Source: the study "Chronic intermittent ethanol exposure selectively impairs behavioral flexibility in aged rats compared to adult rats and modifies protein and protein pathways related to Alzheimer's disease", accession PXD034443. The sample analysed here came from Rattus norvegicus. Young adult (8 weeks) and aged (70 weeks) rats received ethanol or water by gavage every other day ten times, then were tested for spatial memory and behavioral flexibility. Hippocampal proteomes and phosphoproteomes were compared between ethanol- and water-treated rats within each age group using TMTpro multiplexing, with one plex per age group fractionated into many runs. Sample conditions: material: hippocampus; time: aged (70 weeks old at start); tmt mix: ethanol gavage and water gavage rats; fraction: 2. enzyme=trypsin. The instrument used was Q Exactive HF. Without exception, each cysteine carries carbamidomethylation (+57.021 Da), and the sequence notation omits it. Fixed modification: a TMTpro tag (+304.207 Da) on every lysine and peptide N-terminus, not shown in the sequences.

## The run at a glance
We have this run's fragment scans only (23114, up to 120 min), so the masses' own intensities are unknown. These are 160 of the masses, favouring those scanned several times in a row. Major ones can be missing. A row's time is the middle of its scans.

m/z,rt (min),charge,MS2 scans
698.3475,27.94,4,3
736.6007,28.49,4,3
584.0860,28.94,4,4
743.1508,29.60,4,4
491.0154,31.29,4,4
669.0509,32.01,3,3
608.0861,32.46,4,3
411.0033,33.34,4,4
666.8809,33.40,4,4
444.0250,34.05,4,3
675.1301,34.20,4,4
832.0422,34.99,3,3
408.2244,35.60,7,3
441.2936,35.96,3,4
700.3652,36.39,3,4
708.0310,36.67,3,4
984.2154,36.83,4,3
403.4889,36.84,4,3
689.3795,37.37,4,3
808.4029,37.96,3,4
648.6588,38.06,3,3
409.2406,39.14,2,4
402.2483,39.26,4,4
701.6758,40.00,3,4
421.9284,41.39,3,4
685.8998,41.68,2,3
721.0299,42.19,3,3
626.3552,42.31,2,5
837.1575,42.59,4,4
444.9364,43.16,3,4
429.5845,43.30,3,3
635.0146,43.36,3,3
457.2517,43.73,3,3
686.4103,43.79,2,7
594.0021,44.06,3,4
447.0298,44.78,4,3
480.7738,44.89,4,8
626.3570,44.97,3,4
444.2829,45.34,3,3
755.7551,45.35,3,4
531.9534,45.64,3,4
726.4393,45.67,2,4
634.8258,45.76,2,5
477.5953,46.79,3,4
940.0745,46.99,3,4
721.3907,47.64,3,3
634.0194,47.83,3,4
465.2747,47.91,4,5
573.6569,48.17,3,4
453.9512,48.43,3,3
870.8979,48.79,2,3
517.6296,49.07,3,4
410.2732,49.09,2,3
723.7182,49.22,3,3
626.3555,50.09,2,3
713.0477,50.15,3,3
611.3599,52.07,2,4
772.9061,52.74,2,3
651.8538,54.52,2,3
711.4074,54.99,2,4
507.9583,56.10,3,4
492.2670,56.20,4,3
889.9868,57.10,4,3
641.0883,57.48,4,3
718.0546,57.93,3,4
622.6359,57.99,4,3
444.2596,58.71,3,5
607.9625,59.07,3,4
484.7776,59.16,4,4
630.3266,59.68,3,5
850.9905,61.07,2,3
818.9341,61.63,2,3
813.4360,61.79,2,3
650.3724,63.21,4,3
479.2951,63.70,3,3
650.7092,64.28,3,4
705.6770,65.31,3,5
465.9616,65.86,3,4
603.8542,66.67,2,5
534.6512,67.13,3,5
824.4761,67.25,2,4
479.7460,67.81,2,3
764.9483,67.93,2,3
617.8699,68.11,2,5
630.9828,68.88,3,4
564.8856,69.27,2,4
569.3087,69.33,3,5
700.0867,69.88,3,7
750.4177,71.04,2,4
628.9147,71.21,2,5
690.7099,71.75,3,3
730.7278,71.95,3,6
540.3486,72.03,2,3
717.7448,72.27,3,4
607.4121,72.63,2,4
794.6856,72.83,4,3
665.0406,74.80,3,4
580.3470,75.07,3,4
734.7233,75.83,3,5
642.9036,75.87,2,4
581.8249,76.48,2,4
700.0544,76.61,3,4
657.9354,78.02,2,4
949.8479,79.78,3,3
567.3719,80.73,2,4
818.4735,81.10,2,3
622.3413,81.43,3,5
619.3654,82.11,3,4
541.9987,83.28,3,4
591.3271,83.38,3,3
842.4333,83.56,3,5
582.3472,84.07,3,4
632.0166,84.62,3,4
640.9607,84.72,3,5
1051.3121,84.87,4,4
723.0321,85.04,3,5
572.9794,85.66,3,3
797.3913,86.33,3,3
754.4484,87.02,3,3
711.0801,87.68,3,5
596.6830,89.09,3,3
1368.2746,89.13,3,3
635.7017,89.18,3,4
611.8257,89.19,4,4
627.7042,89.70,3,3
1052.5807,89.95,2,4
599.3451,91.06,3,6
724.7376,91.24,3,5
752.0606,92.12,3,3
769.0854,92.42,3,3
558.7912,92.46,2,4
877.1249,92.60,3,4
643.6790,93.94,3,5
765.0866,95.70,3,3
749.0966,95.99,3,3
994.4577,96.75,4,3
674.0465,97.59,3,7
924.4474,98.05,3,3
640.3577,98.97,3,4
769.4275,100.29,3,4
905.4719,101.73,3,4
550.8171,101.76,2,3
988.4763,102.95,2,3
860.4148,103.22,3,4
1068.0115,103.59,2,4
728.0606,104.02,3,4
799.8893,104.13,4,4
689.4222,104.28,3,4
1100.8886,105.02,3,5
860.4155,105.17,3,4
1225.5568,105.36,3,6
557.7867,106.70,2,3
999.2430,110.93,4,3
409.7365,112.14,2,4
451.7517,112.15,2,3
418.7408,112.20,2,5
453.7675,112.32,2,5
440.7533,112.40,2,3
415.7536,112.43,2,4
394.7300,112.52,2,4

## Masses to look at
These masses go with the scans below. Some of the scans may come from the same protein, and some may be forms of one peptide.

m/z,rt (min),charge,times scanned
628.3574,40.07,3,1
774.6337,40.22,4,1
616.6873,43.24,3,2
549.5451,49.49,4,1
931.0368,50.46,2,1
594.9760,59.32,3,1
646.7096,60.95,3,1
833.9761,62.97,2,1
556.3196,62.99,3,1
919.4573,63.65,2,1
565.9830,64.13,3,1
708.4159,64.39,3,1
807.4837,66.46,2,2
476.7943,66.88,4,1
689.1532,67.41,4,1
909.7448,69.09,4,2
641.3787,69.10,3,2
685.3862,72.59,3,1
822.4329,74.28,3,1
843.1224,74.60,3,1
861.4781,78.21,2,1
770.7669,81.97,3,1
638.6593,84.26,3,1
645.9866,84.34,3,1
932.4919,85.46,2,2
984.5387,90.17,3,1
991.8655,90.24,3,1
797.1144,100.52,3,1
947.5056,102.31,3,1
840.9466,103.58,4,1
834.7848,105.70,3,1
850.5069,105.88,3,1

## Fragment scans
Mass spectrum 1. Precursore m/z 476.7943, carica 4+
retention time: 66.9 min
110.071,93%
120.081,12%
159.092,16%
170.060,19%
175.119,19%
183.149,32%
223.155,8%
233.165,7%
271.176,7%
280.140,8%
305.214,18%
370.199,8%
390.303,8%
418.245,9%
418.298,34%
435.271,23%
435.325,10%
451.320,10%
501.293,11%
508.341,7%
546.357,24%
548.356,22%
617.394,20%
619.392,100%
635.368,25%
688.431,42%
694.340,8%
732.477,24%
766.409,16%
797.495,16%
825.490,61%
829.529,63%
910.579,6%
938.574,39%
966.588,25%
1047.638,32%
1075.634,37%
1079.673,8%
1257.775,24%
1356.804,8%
Peak assignments: H immonium at 110.071 | F immonium at 120.081 | y1 at 175.119 | y2-17 at 271.176 | AAH internal at 280.140 | whole tag at 305.214 | a1 at 390.303 | y3-17 at 418.245 | b1 at 418.298 | y3 at 435.271 | b2 at 546.357 | y4 at 548.356 | b3 at 617.394 | y5 at 619.392 | b4 at 688.431 | y6 at 732.477 | a5 at 797.495 | b5 at 825.490 | y7 at 829.529 | a6 at 910.579 | b6 at 938.574 | y8 at 966.588 | a7 at 1047.638 | b7 at 1075.634 | y9 at 1079.673 | b10 at 1356.804
Proposed peptide: LQAAHLHPIAIFIR
How sure: 0.99

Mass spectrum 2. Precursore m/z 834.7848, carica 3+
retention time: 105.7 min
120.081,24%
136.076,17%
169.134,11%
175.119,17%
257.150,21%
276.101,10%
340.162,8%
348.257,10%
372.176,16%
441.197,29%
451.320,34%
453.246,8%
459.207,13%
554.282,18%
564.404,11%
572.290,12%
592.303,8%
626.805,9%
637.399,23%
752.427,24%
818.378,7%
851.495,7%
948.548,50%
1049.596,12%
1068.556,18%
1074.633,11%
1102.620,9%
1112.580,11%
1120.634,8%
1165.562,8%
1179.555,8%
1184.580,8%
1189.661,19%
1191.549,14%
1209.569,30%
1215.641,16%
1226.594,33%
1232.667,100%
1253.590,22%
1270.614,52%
Peak assignments: nothing assigned
Proposed peptide: no peptide assigned

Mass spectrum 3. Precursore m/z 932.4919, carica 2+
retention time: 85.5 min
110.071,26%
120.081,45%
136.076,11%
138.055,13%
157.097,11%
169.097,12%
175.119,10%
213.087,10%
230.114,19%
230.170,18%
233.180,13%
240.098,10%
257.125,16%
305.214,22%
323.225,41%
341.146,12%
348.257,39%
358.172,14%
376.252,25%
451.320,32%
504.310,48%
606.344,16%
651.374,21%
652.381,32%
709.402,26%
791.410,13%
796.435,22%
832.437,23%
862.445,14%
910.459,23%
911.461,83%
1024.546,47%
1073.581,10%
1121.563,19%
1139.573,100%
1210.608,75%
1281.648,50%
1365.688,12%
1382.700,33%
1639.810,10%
Peak assignments: nothing assigned
Proposed peptide: unknown

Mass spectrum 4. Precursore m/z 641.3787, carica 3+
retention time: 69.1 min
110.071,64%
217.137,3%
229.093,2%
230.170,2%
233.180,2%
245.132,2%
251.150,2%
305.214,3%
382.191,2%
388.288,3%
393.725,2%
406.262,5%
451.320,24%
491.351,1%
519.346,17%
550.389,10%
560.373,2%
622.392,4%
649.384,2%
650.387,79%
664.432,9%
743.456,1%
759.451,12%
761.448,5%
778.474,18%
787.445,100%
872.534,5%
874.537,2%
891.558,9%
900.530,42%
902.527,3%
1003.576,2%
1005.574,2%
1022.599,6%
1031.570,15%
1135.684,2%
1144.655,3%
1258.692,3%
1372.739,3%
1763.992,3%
Peak assignments: H immonium at 110.071 | IM-28 internal at 217.137 | NN internal at 229.093 | IM internal at 245.132 | HL internal at 251.150 | whole tag at 305.214 | IMH internal at 382.191 | b1 at 406.262 | y1 at 451.320 | a2 at 491.351 | b2 at 519.346 | y2 at 550.389 | a3 at 622.392 | b3 at 650.387 | y3 at 664.432 | a4 at 759.451 | y4-17 at 761.448 | y4 at 778.474 | b4 at 787.445 | a5 at 872.534 | y5-17 at 874.537 | y5 at 891.558 | b5 at 900.530 | a6 at 1003.576 | y6-17 at 1005.574 | y6 at 1022.599 | b6 at 1031.570 | y7 at 1135.684 | b7 at 1144.655 | b8 at 1258.692 | b9 at 1372.739
Proposed peptide: TIMHLMINNVK
How sure: 0.99

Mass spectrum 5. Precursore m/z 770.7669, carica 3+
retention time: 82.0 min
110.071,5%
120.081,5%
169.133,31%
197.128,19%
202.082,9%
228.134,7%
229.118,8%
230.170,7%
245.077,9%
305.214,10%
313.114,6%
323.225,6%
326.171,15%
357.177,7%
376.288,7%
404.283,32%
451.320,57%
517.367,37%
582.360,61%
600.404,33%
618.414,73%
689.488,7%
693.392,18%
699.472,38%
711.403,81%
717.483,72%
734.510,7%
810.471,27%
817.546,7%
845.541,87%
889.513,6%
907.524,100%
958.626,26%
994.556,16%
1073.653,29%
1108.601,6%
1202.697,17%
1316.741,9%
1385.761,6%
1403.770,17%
Peak assignments: PV-28 internal at 169.133 | PV internal at 197.128 | NS internal at 202.082 | VQ internal at 228.134 | LD internal at 229.118 | DE internal at 245.077 | whole tag at 305.214 | PVE internal at 326.171 | QLD internal at 357.177 | a1 at 376.288 | b1 at 404.283 | y1 at 451.320 | b2 at 517.367 | y2 at 582.360 | b3-18 at 600.404 | b3 at 618.414 | a4 at 689.488 | y3-18 at 693.392 | b4-18 at 699.472 | y3 at 711.403 | b4 at 717.483 | y4 at 810.471 | a5 at 817.546 | b5 at 845.541 | y5-18 at 889.513 | y5 at 907.524 | b6 at 958.626 | y6 at 994.556 | b7 at 1073.653 | y7 at 1108.601 | b8 at 1202.697 | b9 at 1316.741 | b10-18 at 1385.761 | b10 at 1403.770
Proposed peptide: VITVQLDENSPVEMK
How sure: 0.99

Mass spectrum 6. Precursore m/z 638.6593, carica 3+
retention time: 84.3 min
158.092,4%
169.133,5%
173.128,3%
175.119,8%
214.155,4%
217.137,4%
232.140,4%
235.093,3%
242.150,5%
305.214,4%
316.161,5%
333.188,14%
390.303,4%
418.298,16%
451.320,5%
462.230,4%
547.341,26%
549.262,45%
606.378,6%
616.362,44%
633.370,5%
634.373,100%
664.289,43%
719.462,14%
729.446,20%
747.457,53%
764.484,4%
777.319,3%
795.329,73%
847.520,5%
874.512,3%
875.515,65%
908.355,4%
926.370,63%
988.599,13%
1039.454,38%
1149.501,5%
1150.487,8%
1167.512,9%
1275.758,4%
Peak assignments: y1-17 at 158.092 | y1 at 175.119 | IQ-28 internal at 214.155 | y2 at 232.140 | IQ internal at 242.150 | whole tag at 305.214 | y3-17 at 316.161 | y3 at 333.188 | a1 at 390.303 | b1 at 418.298 | y4 at 462.230 | b2 at 547.341 | y5 at 549.262 | a3 at 606.378 | b3-18 at 616.362 | b3 at 634.373 | y6 at 664.289 | a4 at 719.462 | b4-18 at 729.446 | b4 at 747.457 | y7-18 at 777.319 | y7 at 795.329 | a5 at 847.520 | b5 at 875.515 | y8-18 at 908.355 | y8 at 926.370 | b6 at 988.599 | y9 at 1039.454 | y10-18 at 1149.501 | y10-17 at 1150.487 | y10 at 1167.512
Proposed peptide: IESIQLMMDSETGR
How sure: 0.99

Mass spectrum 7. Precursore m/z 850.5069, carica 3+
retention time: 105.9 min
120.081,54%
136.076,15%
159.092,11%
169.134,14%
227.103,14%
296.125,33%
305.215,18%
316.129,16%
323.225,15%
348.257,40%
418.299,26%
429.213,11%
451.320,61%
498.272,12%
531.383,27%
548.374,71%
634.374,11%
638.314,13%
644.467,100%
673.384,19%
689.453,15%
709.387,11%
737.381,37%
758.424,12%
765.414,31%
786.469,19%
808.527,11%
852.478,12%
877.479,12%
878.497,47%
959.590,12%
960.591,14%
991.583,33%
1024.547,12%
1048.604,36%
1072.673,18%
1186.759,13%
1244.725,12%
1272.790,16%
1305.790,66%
Peak assignments: F immonium at 120.081 | whole tag at 305.215 | b1 at 418.299 | y1 at 451.320 | PPGFV internal at 498.272 | y2 at 548.374 | b3 at 634.374 | b4 at 765.414 | y4 at 808.527 | b5 at 878.497 | b6 at 991.583 | b7 at 1048.604 | b9 at 1244.725 | y9 at 1305.790
Proposed peptide: ISEMLLGPVPPGFVFLPK
How sure: 0.99

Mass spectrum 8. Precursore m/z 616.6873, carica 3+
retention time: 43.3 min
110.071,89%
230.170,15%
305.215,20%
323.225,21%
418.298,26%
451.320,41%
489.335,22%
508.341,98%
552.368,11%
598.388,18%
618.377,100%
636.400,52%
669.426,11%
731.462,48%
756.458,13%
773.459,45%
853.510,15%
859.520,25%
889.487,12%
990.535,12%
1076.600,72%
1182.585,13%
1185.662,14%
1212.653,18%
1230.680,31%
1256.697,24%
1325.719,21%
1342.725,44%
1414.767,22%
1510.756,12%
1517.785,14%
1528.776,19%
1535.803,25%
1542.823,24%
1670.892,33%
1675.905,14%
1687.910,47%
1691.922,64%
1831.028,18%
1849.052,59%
Peak assignments: H immonium at 110.071 | whole tag at 305.215 | b1 at 418.298 | y1 at 451.320 | b2 at 489.335 | y2 at 508.341 | b3 at 618.377 | y3 at 636.400 | b4 at 731.462 | y4 at 773.459 | b5 at 859.520 | b8 at 1212.653 | y8 at 1230.680
Proposed peptide: LAELQTDHQGK
How sure: 0.99

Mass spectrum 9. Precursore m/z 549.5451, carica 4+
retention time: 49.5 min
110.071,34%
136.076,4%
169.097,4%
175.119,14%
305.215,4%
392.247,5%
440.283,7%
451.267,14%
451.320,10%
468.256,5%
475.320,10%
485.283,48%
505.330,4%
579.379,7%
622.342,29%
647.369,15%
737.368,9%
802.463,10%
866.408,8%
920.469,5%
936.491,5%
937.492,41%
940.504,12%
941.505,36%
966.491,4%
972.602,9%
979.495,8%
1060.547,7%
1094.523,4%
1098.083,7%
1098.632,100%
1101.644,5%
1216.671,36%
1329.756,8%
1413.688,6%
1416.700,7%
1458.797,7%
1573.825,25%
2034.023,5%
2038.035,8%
Peak assignments: nothing assigned
Proposed peptide: unidentified

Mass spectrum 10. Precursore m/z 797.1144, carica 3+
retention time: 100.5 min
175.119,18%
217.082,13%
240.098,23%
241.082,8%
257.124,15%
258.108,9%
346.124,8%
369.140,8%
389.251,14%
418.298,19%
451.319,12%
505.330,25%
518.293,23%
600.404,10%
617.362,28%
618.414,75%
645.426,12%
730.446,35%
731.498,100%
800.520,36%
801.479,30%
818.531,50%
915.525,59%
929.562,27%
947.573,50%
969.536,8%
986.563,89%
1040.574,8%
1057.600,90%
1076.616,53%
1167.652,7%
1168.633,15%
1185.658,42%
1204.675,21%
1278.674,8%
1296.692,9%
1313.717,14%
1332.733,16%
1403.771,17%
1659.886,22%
Peak assignments: y1 at 175.119 | SE internal at 217.082 | EQ-18 internal at 240.098 | QQ internal at 257.124 | EQ internal at 258.108 | SEE internal at 346.124 | y3 at 389.251 | b1 at 418.298 | b2 at 505.330 | y4 at 518.293 | b3-18 at 600.404 | y5 at 617.362 | b3 at 618.414 | y6 at 730.446 | b4 at 731.498 | b5-18 at 800.520 | y7 at 801.479 | b5 at 818.531 | y8 at 915.525 | b6-18 at 929.562 | b6 at 947.573 | y9-17 at 969.536 | y9 at 986.563 | y10-17 at 1040.574 | y10 at 1057.600 | b7 at 1076.616 | y11-18 at 1167.652 | y11-17 at 1168.633 | y11 at 1185.658 | b8 at 1204.675 | y12-17 at 1296.692 | y12 at 1313.717 | b9 at 1332.733 | b10 at 1403.771 | b13 at 1659.886
Proposed peptide: LSLLSEEQQAANALVETIR
How sure: 0.99

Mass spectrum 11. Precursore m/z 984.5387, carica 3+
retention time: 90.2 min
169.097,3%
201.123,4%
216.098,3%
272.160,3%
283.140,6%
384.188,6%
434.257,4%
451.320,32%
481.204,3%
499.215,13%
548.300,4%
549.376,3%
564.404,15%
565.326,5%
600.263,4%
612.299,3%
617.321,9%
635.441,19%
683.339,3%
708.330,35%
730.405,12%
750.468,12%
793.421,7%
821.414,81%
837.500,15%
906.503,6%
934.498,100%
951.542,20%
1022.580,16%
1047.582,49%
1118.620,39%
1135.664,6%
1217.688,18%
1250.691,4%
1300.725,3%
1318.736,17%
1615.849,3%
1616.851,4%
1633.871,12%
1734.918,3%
Peak assignments: PA internal at 169.097 | VT internal at 201.123 | NT internal at 216.098 | AVT internal at 272.160 | PAN internal at 283.140 | TPAN internal at 384.188 | b1 at 434.257 | y1 at 451.320 | PANTD internal at 499.215 | b2 at 548.300 | y2 at 564.404 | PANTDL internal at 612.299 | y3 at 635.441 | b3 at 708.330 | y4 at 750.468 | a4 at 793.421 | b4 at 821.414 | y5 at 837.500 | a5 at 906.503 | b5 at 934.498 | y6 at 951.542 | y7 at 1022.580 | b6 at 1047.582 | b7 at 1118.620 | y8 at 1135.664 | b8 at 1217.688 | y9 at 1250.691 | b9-18 at 1300.725 | b9 at 1318.736 | y13-18 at 1615.849 | y13-17 at 1616.851 | y13 at 1633.871 | y14 at 1734.918
Proposed peptide: ENCLILAVTPANTDLANSDALK
How sure: 0.99

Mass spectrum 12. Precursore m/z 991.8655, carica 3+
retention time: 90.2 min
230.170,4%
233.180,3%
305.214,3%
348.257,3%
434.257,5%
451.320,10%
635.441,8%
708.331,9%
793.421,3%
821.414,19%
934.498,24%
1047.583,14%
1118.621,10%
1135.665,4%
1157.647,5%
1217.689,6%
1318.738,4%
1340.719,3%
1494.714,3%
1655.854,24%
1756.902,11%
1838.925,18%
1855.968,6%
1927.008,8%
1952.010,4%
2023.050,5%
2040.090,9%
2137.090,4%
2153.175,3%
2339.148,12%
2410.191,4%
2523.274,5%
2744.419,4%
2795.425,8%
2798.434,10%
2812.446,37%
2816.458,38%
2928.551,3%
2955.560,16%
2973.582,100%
Compared with scan 11, the neutral mass is about 21.98 Da heavier. Shared peaks include scan 11's b5, b6, b7, b8, b9, y1, y3 and y8. Shifted by that mass: that scan's y13 to 1655.854, y14 to 1756.902.
Peak assignments: whole tag at 305.214 | b1 at 434.257 | y1 at 451.320 | y3 at 635.441 | b3 at 708.331 | a4 at 793.421 | b4 at 821.414 | b5 at 934.498 | b6 at 1047.583 | b7 at 1118.621 | y8 at 1135.665 | b8 at 1217.689 | b9 at 1318.738 | y13 at 1655.854 | y14 at 1756.902 | b14 at 1838.925 | y15 at 1855.968 | y16 at 1927.008 | b15 at 1952.010 | b16 at 2023.050 | y17 at 2040.090 | b17 at 2137.090 | y18 at 2153.175 | b19 at 2339.148 | b20 at 2410.191 | b21 at 2523.274 | prec at 2973.582
Proposed peptide: ENCLILAVTPANTDLANSDALK, carrying a sodium ion in place of a proton (+21.982 Da) at an undetermined site
How sure: 0.90

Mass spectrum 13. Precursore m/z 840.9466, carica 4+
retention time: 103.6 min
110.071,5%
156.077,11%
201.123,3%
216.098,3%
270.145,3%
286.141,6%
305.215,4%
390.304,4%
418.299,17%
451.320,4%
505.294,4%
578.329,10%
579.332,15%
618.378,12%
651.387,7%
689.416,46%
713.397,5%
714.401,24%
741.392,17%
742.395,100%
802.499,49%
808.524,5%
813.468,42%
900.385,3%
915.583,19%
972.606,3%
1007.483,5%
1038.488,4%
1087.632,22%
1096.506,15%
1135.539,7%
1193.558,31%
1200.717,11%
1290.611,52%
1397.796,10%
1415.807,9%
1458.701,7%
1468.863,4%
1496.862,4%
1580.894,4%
Peak assignments: H immonium at 110.071 | y1 at 156.077 | TV internal at 201.123 | NT internal at 216.098 | TPA internal at 270.145 | IGD internal at 286.141 | whole tag at 305.215 | b2 at 505.294 | b3 at 618.378 | b4 at 689.416 | b5 at 802.499 | y7 at 900.385 | b6 at 915.583 | b7 at 972.606 | b8 at 1087.632 | y9 at 1096.506 | y10 at 1193.558 | b9 at 1200.717 | y11 at 1290.611 | b11-18 at 1397.796 | b11 at 1415.807 | y13 at 1458.701 | b12-18 at 1496.862
Proposed peptide: EALAIIGDINTVTVSTPAPPPVDDSWLQH
How sure: 0.99

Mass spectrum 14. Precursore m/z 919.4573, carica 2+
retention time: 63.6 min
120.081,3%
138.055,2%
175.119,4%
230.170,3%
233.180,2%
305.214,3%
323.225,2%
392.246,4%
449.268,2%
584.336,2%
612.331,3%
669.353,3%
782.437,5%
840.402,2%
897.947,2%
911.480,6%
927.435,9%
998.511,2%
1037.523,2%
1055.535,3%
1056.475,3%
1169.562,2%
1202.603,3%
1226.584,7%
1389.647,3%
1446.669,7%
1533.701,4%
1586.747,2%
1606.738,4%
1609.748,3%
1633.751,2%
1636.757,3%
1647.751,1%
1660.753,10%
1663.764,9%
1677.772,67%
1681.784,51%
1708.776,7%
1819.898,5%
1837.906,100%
Peak assignments: F immonium at 120.081 | y1 at 175.119 | whole tag at 305.214 | b1 at 392.246 | b2 at 449.268 | a3 at 584.336 | b3 at 612.331 | b4 at 669.353 | b5 at 782.437 | y7 at 840.402 | b6 at 911.480 | y8 at 927.435 | b7 at 998.511 | b8-18 at 1037.523 | b8 at 1055.535 | y9 at 1056.475 | y10 at 1169.562 | b9 at 1202.603 | y11 at 1226.584 | y12 at 1389.647 | y13 at 1446.669 | prec at 1837.906
Proposed peptide: SGYGLESGFCTISR
How sure: 0.99

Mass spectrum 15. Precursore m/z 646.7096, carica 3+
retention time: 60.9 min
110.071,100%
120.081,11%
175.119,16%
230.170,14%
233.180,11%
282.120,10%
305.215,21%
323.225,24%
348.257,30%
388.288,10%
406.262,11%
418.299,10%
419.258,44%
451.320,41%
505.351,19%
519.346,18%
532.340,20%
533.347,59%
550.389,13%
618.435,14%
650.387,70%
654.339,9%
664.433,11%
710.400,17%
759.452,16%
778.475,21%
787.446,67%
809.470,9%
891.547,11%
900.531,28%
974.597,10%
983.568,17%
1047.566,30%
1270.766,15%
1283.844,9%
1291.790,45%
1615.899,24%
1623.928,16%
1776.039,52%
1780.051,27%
Relative to scan 4, this peptide measures about 15.99 Da heavier. Recurring here: that scan's b2, b3, b4, b5, y1, y2, y3 and y4. Moved by the same mass: that scan's b6 to 1047.566.
Peak assignments: H immonium at 110.071 | whole tag at 305.215 | b1 at 406.262 | y1 at 451.320 | b2 at 519.346 | y2 at 550.389 | b3 at 650.387 | y3 at 664.433 | a4 at 759.452 | y4 at 778.475 | b4 at 787.446 | b5 at 900.531 | y6-64 at 974.597 | b6-64 at 983.568 | b6 at 1047.566
Proposed peptide: TIMHLM(ox)INNVK
How sure: 0.99

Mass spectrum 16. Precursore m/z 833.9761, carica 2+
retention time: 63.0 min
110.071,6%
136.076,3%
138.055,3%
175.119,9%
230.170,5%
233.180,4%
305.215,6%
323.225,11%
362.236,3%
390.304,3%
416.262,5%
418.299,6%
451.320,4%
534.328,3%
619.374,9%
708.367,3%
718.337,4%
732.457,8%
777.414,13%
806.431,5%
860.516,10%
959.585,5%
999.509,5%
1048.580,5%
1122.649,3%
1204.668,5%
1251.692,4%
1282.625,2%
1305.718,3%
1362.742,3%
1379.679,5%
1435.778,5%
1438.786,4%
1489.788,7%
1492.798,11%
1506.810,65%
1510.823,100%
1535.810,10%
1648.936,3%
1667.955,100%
Peak assignments: Y immonium at 136.076 | y1 at 175.119 | whole tag at 305.215 | b1 at 362.236 | y3 at 416.262 | b4 at 619.374 | y5 at 708.367 | b5 at 732.457 | b6 at 860.516 | b7 at 959.585 | y8 at 1048.580 | b8 at 1122.649 | y10 at 1204.668 | b9 at 1251.692 | y11 at 1305.718
Proposed peptide: GTGVIQVYEIQR
How sure: 0.99

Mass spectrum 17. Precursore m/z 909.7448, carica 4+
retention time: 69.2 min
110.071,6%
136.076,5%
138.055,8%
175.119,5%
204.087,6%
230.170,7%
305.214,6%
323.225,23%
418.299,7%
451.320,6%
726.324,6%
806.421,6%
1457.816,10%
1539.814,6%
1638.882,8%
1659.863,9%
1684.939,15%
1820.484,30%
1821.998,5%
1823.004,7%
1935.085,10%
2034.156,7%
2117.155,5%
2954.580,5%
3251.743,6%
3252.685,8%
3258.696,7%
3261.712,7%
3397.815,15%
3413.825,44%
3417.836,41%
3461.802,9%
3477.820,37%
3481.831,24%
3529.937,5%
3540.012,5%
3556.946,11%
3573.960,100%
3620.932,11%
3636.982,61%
Peak assignments: nothing assigned
Proposed peptide: no confident match

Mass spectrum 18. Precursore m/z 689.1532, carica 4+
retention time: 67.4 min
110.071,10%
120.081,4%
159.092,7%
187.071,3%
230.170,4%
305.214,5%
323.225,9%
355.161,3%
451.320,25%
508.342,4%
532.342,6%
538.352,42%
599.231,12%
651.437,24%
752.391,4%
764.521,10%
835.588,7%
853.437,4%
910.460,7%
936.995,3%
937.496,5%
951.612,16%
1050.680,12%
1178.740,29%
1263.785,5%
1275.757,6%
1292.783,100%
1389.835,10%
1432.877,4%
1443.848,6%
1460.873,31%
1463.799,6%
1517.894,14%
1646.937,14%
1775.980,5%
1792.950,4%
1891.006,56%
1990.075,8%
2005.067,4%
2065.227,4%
Peak assignments: GE internal at 187.071 | whole tag at 305.214 | PAGE internal at 355.161 | y1 at 451.320 | y2 at 538.352 | PAGEED internal at 599.231 | y3 at 651.437 | y4 at 764.521 | b12-18^2+ at 936.995 | b12-17^2+ at 937.496 | b3 at 951.612 | b4 at 1050.680 | b5 at 1178.740 | b6-17 at 1275.757 | b6 at 1292.783 | b7 at 1389.835 | a8 at 1432.877 | b8-17 at 1443.848 | b8 at 1460.873 | b9 at 1517.894 | b10 at 1646.937 | b11 at 1775.980 | b12 at 1891.006 | b13 at 1990.075
Proposed peptide: KVDVQNPAGEEDVLLSK
How sure: 0.99

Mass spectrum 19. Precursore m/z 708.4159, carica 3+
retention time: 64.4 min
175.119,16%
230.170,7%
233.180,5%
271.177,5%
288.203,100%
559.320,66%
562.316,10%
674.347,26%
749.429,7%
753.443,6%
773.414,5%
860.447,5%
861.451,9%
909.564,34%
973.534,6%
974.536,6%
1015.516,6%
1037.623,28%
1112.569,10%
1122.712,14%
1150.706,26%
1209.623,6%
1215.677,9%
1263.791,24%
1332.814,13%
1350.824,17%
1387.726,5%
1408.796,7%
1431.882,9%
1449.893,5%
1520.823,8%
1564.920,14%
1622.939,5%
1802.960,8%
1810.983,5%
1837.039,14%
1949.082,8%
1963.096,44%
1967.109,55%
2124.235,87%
Peak assignments: y1 at 175.119 | y2-17 at 271.177 | y2 at 288.203 | y5 at 559.320 | y6 at 674.347 | y7 at 773.414 | y8 at 860.447 | b3 at 909.564 | y9 at 973.534 | y9 isotope at 974.536 | b4 at 1037.623 | a5 at 1122.712 | b5 at 1150.706 | b6 at 1263.791 | b7-18 at 1332.814 | b7 at 1350.824 | b8-18 at 1431.882 | b8 at 1449.893 | b9 at 1564.920
Proposed peptide: KGDQILSVN(deam)GVDLR
How sure: 0.99

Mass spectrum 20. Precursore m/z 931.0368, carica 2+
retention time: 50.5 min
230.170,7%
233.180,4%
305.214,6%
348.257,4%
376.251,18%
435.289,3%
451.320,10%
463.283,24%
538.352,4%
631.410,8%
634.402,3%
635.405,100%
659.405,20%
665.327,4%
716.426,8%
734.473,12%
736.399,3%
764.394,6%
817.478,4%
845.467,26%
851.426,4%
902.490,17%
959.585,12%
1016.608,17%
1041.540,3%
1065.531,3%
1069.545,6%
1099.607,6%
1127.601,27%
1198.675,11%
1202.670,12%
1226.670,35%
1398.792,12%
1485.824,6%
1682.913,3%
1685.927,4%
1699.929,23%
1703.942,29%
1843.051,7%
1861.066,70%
Peak assignments: whole tag at 305.214 | a1 at 348.257 | b1 at 376.251 | a2 at 435.289 | y1 at 451.320 | b2 at 463.283 | y2 at 538.352 | a4 at 631.410 | y3 at 635.405 | b4 at 659.405 | b5 at 716.426 | y4 at 734.473 | a6 at 817.478 | b6 at 845.467 | b7 at 902.490 | y6 at 959.585 | y7 at 1016.608 | a9 at 1099.607 | b9 at 1127.601 | a10 at 1198.675 | y9 at 1202.670 | b10 at 1226.670 | y11 at 1398.792 | y12 at 1485.824 | prec at 1861.066
Proposed peptide: ASPVGEGPQVPSK
How sure: 0.99

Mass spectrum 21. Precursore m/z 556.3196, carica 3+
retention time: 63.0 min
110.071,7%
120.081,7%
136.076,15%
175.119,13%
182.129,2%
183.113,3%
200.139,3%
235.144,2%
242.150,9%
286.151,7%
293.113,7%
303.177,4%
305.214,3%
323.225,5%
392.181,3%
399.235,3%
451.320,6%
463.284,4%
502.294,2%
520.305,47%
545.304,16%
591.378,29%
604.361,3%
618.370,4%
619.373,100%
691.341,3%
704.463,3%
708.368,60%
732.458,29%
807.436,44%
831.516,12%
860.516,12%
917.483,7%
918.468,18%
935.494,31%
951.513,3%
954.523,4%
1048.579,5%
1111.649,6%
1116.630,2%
The same neutral mass as scan 16, in a different charge state and at about the same time. Recurring here: that scan's b4, b5, b6, y1, y5 and y8.
Peak assignments: Y immonium at 136.076 | y1 at 175.119 | IQ internal at 242.150 | y2-17 at 286.151 | YE internal at 293.113 | y2 at 303.177 | whole tag at 305.214 | VYE internal at 392.181 | y3-17 at 399.235 | b2 at 463.284 | b3-18 at 502.294 | b3 at 520.305 | y4 at 545.304 | a4 at 591.378 | b4 at 619.373 | y5-17 at 691.341 | a5 at 704.463 | y5 at 708.368 | b5 at 732.458 | y6 at 807.436 | b6 at 860.516 | y7-18 at 917.483 | y7-17 at 918.468 | y7 at 935.494 | y8 at 1048.579
Proposed peptide: GTGVIQVYEIQR
How sure: 0.99

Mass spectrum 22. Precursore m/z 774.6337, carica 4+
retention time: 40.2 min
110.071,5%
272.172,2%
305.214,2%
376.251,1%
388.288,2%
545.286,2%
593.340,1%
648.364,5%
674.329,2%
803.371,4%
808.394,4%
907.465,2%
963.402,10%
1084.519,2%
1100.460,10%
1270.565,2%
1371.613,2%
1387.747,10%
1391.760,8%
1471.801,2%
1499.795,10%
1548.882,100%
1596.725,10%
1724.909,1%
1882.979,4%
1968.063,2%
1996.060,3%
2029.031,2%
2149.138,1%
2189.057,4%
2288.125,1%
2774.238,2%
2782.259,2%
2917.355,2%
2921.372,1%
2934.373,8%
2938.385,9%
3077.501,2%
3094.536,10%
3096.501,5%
Peak assignments: H immonium at 110.071 | y2 at 272.172 | whole tag at 305.214 | b1 at 376.251 | y4 at 545.286 | b4 at 648.364 | y5 at 674.329 | y6 at 803.371 | b5 at 808.394 | b6 at 907.465 | y7 at 963.402 | y8 at 1100.460 | y10 at 1270.565 | y11 at 1371.613 | a8 at 1471.801 | b8 at 1499.795 | y14 at 1596.725 | b11 at 1724.909 | b13 at 1882.979 | a14 at 1968.063 | b14 at 1996.060 | y15 at 2029.031 | y16 at 2189.057 | y17 at 2288.125
Proposed peptide: ASGQCVCKPGATGLHCEECLPR
How sure: 0.99

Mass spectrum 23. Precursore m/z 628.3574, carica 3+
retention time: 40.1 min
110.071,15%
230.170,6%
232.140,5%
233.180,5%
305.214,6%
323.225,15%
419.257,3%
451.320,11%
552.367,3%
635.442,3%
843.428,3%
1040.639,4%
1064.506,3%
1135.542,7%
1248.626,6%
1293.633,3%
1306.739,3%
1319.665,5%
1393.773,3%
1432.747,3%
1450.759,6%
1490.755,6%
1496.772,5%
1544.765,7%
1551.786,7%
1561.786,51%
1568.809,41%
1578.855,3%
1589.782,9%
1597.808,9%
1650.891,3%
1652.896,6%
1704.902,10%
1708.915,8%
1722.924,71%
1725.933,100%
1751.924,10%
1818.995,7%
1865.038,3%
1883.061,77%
Peak assignments: nothing assigned
Proposed peptide: unassigned

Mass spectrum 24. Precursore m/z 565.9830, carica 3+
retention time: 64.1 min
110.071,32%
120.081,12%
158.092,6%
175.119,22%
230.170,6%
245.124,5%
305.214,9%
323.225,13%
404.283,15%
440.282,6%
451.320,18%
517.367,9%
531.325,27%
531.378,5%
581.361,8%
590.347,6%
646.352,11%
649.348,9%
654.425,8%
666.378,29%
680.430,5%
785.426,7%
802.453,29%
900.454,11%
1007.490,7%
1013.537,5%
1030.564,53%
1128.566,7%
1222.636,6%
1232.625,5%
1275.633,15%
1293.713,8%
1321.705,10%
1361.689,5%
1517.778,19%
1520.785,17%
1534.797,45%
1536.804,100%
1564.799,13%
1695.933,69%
Peak assignments: F immonium at 120.081 | y1-17 at 158.092 | y1 at 175.119 | y2-17 at 245.124 | whole tag at 305.214 | b1 at 404.283 | y5 at 531.325 | y6 at 646.352 | b3 at 666.378 | y7-17 at 785.426 | y7 at 802.453 | y8-17 at 900.454 | y9-17 at 1013.537 | y9 at 1030.564 | y10-17 at 1128.566 | b8 at 1222.636 | y11-17 at 1275.633 | a9 at 1293.713 | b9 at 1321.705 | prec at 1695.933
Proposed peptide: VFDIDRDGVLSR
How sure: 0.99

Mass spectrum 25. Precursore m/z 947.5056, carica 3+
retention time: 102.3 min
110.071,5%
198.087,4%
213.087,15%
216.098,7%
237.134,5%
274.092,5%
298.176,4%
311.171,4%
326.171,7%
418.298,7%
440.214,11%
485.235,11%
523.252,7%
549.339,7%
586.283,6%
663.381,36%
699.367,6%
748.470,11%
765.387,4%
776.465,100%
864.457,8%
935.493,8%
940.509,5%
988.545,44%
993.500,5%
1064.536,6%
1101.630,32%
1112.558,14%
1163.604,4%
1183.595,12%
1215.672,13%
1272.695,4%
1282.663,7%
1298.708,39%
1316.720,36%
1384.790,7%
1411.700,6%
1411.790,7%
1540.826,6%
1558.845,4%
Peak assignments: H immonium at 110.071 | NT-18 internal at 198.087 | PD internal at 213.087 | NT internal at 216.098 | HV internal at 237.134 | LPD internal at 326.171 | b1 at 418.298 | NLPD internal at 440.214 | y4 at 485.235 | b2 at 549.339 | y5 at 586.283 | b3 at 663.381 | y6 at 699.367 | a4 at 748.470 | b4 at 776.465 | y8 at 940.509 | b6 at 988.545 | b7 at 1101.630 | y10 at 1112.558 | y11 at 1183.595 | b8 at 1215.672 | y12 at 1282.663 | b9-18 at 1298.708 | b9 at 1316.720 | y13 at 1411.700 | b10-18 at 1411.790 | b11-18 at 1540.826 | b11 at 1558.845
Proposed peptide: LMNLPDINTLEVAGDIQLTHVET
How sure: 0.99

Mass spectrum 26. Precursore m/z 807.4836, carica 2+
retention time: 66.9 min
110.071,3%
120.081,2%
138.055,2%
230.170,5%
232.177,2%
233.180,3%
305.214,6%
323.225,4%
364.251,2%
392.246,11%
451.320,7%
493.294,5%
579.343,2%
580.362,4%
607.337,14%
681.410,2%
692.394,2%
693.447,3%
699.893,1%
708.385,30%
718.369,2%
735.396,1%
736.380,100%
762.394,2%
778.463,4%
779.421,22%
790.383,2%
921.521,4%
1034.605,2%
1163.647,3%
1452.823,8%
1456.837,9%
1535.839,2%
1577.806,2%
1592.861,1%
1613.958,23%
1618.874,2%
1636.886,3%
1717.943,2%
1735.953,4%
Peak assignments: whole tag at 305.214 | a1 at 364.251 | b1 at 392.246 | y1 at 451.320 | y2 at 580.362 | y3 at 693.447 | b6 at 921.521 | b7 at 1034.605 | b8 at 1163.647 | prec at 1613.958
Proposed peptide: SLSSEILEK
How sure: 0.80
Competing matches: SRIMELEK, probability 0.10
Another sequence also explains some of the peaks.

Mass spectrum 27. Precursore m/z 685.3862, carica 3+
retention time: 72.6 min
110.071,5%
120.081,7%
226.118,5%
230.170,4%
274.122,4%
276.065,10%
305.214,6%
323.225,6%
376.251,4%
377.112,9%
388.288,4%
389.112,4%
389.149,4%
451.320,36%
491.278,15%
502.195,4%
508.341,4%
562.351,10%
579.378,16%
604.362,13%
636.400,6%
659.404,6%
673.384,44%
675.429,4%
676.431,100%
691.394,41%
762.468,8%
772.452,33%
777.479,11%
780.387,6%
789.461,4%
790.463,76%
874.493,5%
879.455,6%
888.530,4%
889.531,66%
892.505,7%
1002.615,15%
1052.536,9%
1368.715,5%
Peak assignments: PQ internal at 226.118 | IC internal at 274.122 | CD internal at 276.065 | whole tag at 305.214 | b1 at 376.251 | CDT internal at 377.112 | ICD internal at 389.149 | y1 at 451.320 | b2 at 491.278 | y2-17 at 562.351 | y2 at 579.378 | b3 at 604.362 | y3-17 at 659.404 | b4-18 at 673.384 | y3 at 676.431 | b4 at 691.394 | a5 at 762.468 | b5-18 at 772.452 | y4 at 777.479 | b5 at 790.463 | y5-18 at 874.493 | b6 at 889.531 | y5 at 892.505 | b7 at 1002.615 | y6 at 1052.536
Proposed peptide: ADISVVICDTPQK
How sure: 0.99

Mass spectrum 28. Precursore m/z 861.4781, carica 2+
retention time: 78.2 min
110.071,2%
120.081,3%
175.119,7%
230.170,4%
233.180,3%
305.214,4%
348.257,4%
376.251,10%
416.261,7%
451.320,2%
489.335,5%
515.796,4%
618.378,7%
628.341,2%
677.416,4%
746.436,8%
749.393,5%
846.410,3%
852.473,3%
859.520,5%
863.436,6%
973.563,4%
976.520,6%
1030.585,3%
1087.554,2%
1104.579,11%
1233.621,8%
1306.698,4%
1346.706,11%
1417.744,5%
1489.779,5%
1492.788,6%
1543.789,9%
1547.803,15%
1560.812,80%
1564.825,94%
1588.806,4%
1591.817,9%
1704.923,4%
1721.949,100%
Peak assignments: F immonium at 120.081 | y1 at 175.119 | whole tag at 305.214 | a1 at 348.257 | b1 at 376.251 | y4 at 416.261 | b2 at 489.335 | b3 at 618.378 | b4 at 746.436 | y7 at 749.393 | y8-17 at 846.410 | prec-18^2+ at 852.473 | b5 at 859.520 | y8 at 863.436 | b6 at 973.563 | y9 at 976.520 | b7 at 1030.585 | y10-17 at 1087.554 | y10 at 1104.579 | y11 at 1233.621 | b9 at 1306.698 | y12 at 1346.706 | prec at 1721.949
Proposed peptide: ALEQLNGFELAGR
How sure: 0.99

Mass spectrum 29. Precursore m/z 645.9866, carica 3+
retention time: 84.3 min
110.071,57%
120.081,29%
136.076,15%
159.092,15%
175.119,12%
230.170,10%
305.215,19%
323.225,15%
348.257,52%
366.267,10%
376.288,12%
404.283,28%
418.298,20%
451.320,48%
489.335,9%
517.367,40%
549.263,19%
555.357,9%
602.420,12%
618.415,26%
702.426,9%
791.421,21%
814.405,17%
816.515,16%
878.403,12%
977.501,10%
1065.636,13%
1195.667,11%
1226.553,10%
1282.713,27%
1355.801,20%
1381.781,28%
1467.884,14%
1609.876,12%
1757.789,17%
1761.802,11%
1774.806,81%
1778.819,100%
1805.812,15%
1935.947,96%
Peak assignments: nothing assigned
Proposed peptide: unknown

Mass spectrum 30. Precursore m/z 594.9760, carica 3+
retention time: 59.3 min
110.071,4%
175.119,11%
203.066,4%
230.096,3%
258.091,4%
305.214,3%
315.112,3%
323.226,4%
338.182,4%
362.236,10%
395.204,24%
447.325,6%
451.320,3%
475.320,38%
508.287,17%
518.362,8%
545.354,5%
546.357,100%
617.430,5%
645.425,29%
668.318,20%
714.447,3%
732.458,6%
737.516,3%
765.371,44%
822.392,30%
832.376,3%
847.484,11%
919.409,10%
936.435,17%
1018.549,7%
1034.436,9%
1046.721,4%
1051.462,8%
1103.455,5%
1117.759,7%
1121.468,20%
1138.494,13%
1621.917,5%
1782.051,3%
Peak assignments: y1 at 175.119 | SD internal at 203.066 | PC-28 internal at 230.096 | PC internal at 258.091 | whole tag at 305.214 | GPC internal at 315.112 | y2 at 338.182 | b1 at 362.236 | y3 at 395.204 | a2 at 447.325 | b2 at 475.320 | y4 at 508.287 | a3 at 518.362 | b3 at 546.357 | a4 at 617.430 | b4 at 645.425 | y5 at 668.318 | b5-18 at 714.447 | b5 at 732.458 | y6 at 765.371 | y7 at 822.392 | b6 at 847.484 | y8-17 at 919.409 | y8 at 936.435 | b8 at 1018.549 | y9-17 at 1034.436 | y9 at 1051.462 | y10-17 at 1121.468 | y10 at 1138.494
Proposed peptide: GLAVSDNGPCLGYR
How sure: 0.99

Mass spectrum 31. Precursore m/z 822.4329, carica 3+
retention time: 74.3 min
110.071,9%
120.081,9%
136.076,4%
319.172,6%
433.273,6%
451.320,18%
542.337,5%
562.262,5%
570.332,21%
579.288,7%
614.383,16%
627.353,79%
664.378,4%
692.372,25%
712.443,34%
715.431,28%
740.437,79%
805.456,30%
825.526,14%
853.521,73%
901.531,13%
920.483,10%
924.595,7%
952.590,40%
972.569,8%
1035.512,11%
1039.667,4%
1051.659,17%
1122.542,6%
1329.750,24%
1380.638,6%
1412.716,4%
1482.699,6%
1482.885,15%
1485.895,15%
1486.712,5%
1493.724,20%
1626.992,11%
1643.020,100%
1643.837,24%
Peak assignments: Y immonium at 136.076 | y1 at 451.320 | b2-17 at 562.262 | b2 at 579.288 | y2 at 614.383 | a3 at 664.378 | b3 at 692.372 | y3 at 715.431 | b4 at 805.456 | y5 at 901.531 | b5 at 920.483 | y6 at 972.569 | b6 at 1035.512 | b7 at 1122.542 | b10 at 1380.638 | b11 at 1493.724
Proposed peptide: CNLIDDSSGNLASVTYK
How sure: 0.99

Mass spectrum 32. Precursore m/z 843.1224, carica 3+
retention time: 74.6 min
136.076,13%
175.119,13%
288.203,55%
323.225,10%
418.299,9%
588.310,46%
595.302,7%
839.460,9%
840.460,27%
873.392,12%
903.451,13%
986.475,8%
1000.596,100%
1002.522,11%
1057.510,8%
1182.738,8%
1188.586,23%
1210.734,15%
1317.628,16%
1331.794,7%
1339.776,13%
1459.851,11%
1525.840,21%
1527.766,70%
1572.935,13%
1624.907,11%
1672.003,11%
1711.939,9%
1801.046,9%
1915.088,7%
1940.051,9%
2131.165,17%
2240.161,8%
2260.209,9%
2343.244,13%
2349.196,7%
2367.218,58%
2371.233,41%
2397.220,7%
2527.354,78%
Peak assignments: y1 at 175.119 | y2 at 288.203 | y8 at 1057.510 | y9 at 1188.586 | b5 at 1210.734 | y10 at 1317.628 | b6 at 1339.776 | b13 at 2240.161 | prec at 2527.354
Proposed peptide: KMTQLEMEIQETFLR and a sodium ion in place of a proton (+21.982 Da), position not fixed by the fragments
How sure: 0.40

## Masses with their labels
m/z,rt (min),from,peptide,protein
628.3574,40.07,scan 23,not assigned,-
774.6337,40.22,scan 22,ASGQCVCKPGATGLHCEECLPR,Lama1
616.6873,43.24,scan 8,LAELQTDHQGK,Dpp9
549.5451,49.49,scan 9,not assigned,-
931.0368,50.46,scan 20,ASPVGEGPQVPSK,Cdc42ep1
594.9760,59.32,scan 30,GLAVSDNGPCLGYR,Acsl5
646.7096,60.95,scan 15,TIMHLM(ox)INNVK,Dnm3
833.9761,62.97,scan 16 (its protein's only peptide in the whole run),GTGVIQVYEIQR,Dnaaf10 (rests on one peptide)
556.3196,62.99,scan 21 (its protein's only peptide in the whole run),GTGVIQVYEIQR,Dnaaf10 (rests on one peptide)
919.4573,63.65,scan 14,SGYGLESGFCTISR,Cdc42ep1
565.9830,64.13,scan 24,VFDIDRDGVLSR,Usp32
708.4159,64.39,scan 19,KGDQILSVN(deam)GVDLR,Dlg4
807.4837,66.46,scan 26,SLSSEILEK (uncertain),"Dennd4c, if the peptide is right"
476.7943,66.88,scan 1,LQAAHLHPIAIFIR,Dlg4
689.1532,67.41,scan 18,KVDVQNPAGEEDVLLSK,Usp32
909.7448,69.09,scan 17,not assigned,-
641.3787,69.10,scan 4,TIMHLMINNVK,Dnm3
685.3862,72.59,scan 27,ADISVVICDTPQK,Acsl5
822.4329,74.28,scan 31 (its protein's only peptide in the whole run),CNLIDDSSGNLASVTYK,Slc6a15 (rests on one peptide)
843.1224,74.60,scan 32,KMTQLEMEIQETFLR with a sodium ion in place of a proton (+21.982 Da) (unlocalised) (only a guess),"Dennd4c, if the peptide is right"
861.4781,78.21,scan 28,ALEQLNGFELAGR,Rbm39
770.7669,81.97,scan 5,VITVQLDENSPVEMK,Lama1
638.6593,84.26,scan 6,IESIQLMMDSETGR,Rbm39
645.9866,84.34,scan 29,not assigned,-
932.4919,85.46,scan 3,not assigned,-
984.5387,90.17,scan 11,ENCLILAVTPANTDLANSDALK,Dnm3
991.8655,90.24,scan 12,"ENCLILAVTPANTDLANSDALK, carrying a sodium ion in place of a proton (+21.982 Da) at an undetermined site",Dnm3
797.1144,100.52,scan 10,LSLLSEEQQAANALVETIR,a variant or close relative of Dennd4c
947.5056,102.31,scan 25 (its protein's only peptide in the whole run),LMNLPDINTLEVAGDIQLTHVET,Lgals5 (rests on one peptide)
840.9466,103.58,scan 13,EALAIIGDINTVTVSTPAPPPVDDSWLQH,Dnm3
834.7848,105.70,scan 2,not assigned,-
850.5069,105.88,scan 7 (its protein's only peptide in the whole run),ISEMLLGPVPPGFVFLPK,Dus3l (rests on one peptide)

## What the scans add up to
- Scans 1 and 19: 2 peptides of Disks large homolog 4 (Dlg4, P31016). These scans cover residues 355-368 and 638-651 of its 724 residues.
- Scans 4, 11, 12, 13 and 15: 3 peptides of Dynamin-3 (Dnm3, Q08877). These scans cover residues 167-188, 684-694 and 737-765 of its 869 residues.
- Scans 5 and 22: 2 peptides of Basement membrane-specific heparan sulfate proteoglycan core protein (Lama1, D4A409). These scans cover residues 1531-1552 and 2600-2614 of its 3083 residues.
- Scans 6 and 28: 2 peptides of RNA-binding protein 39 (Rbm39, Q5BJP4). These scans cover residues 276-289 and 307-319 of its 524 residues.
- Scans 14 and 20: 2 peptides of Cdc42 effector protein 1 (Cdc42ep1, A1A5P0). These scans cover residues 152-165 and 297-309 of its 388 residues.
- Scans 18 and 24: 2 peptides of ubiquitinyl hydrolase 1 (Usp32, A0ABK0LXJ2). These scans cover residues 346-357 and 1415-1431 of its 1675 residues.
- Scans 27 and 30: 2 peptides of Long-chain-fatty-acid--CoA ligase 5 (Acsl5, O88813). These scans cover residues 84-97 and 178-190 of its 683 residues.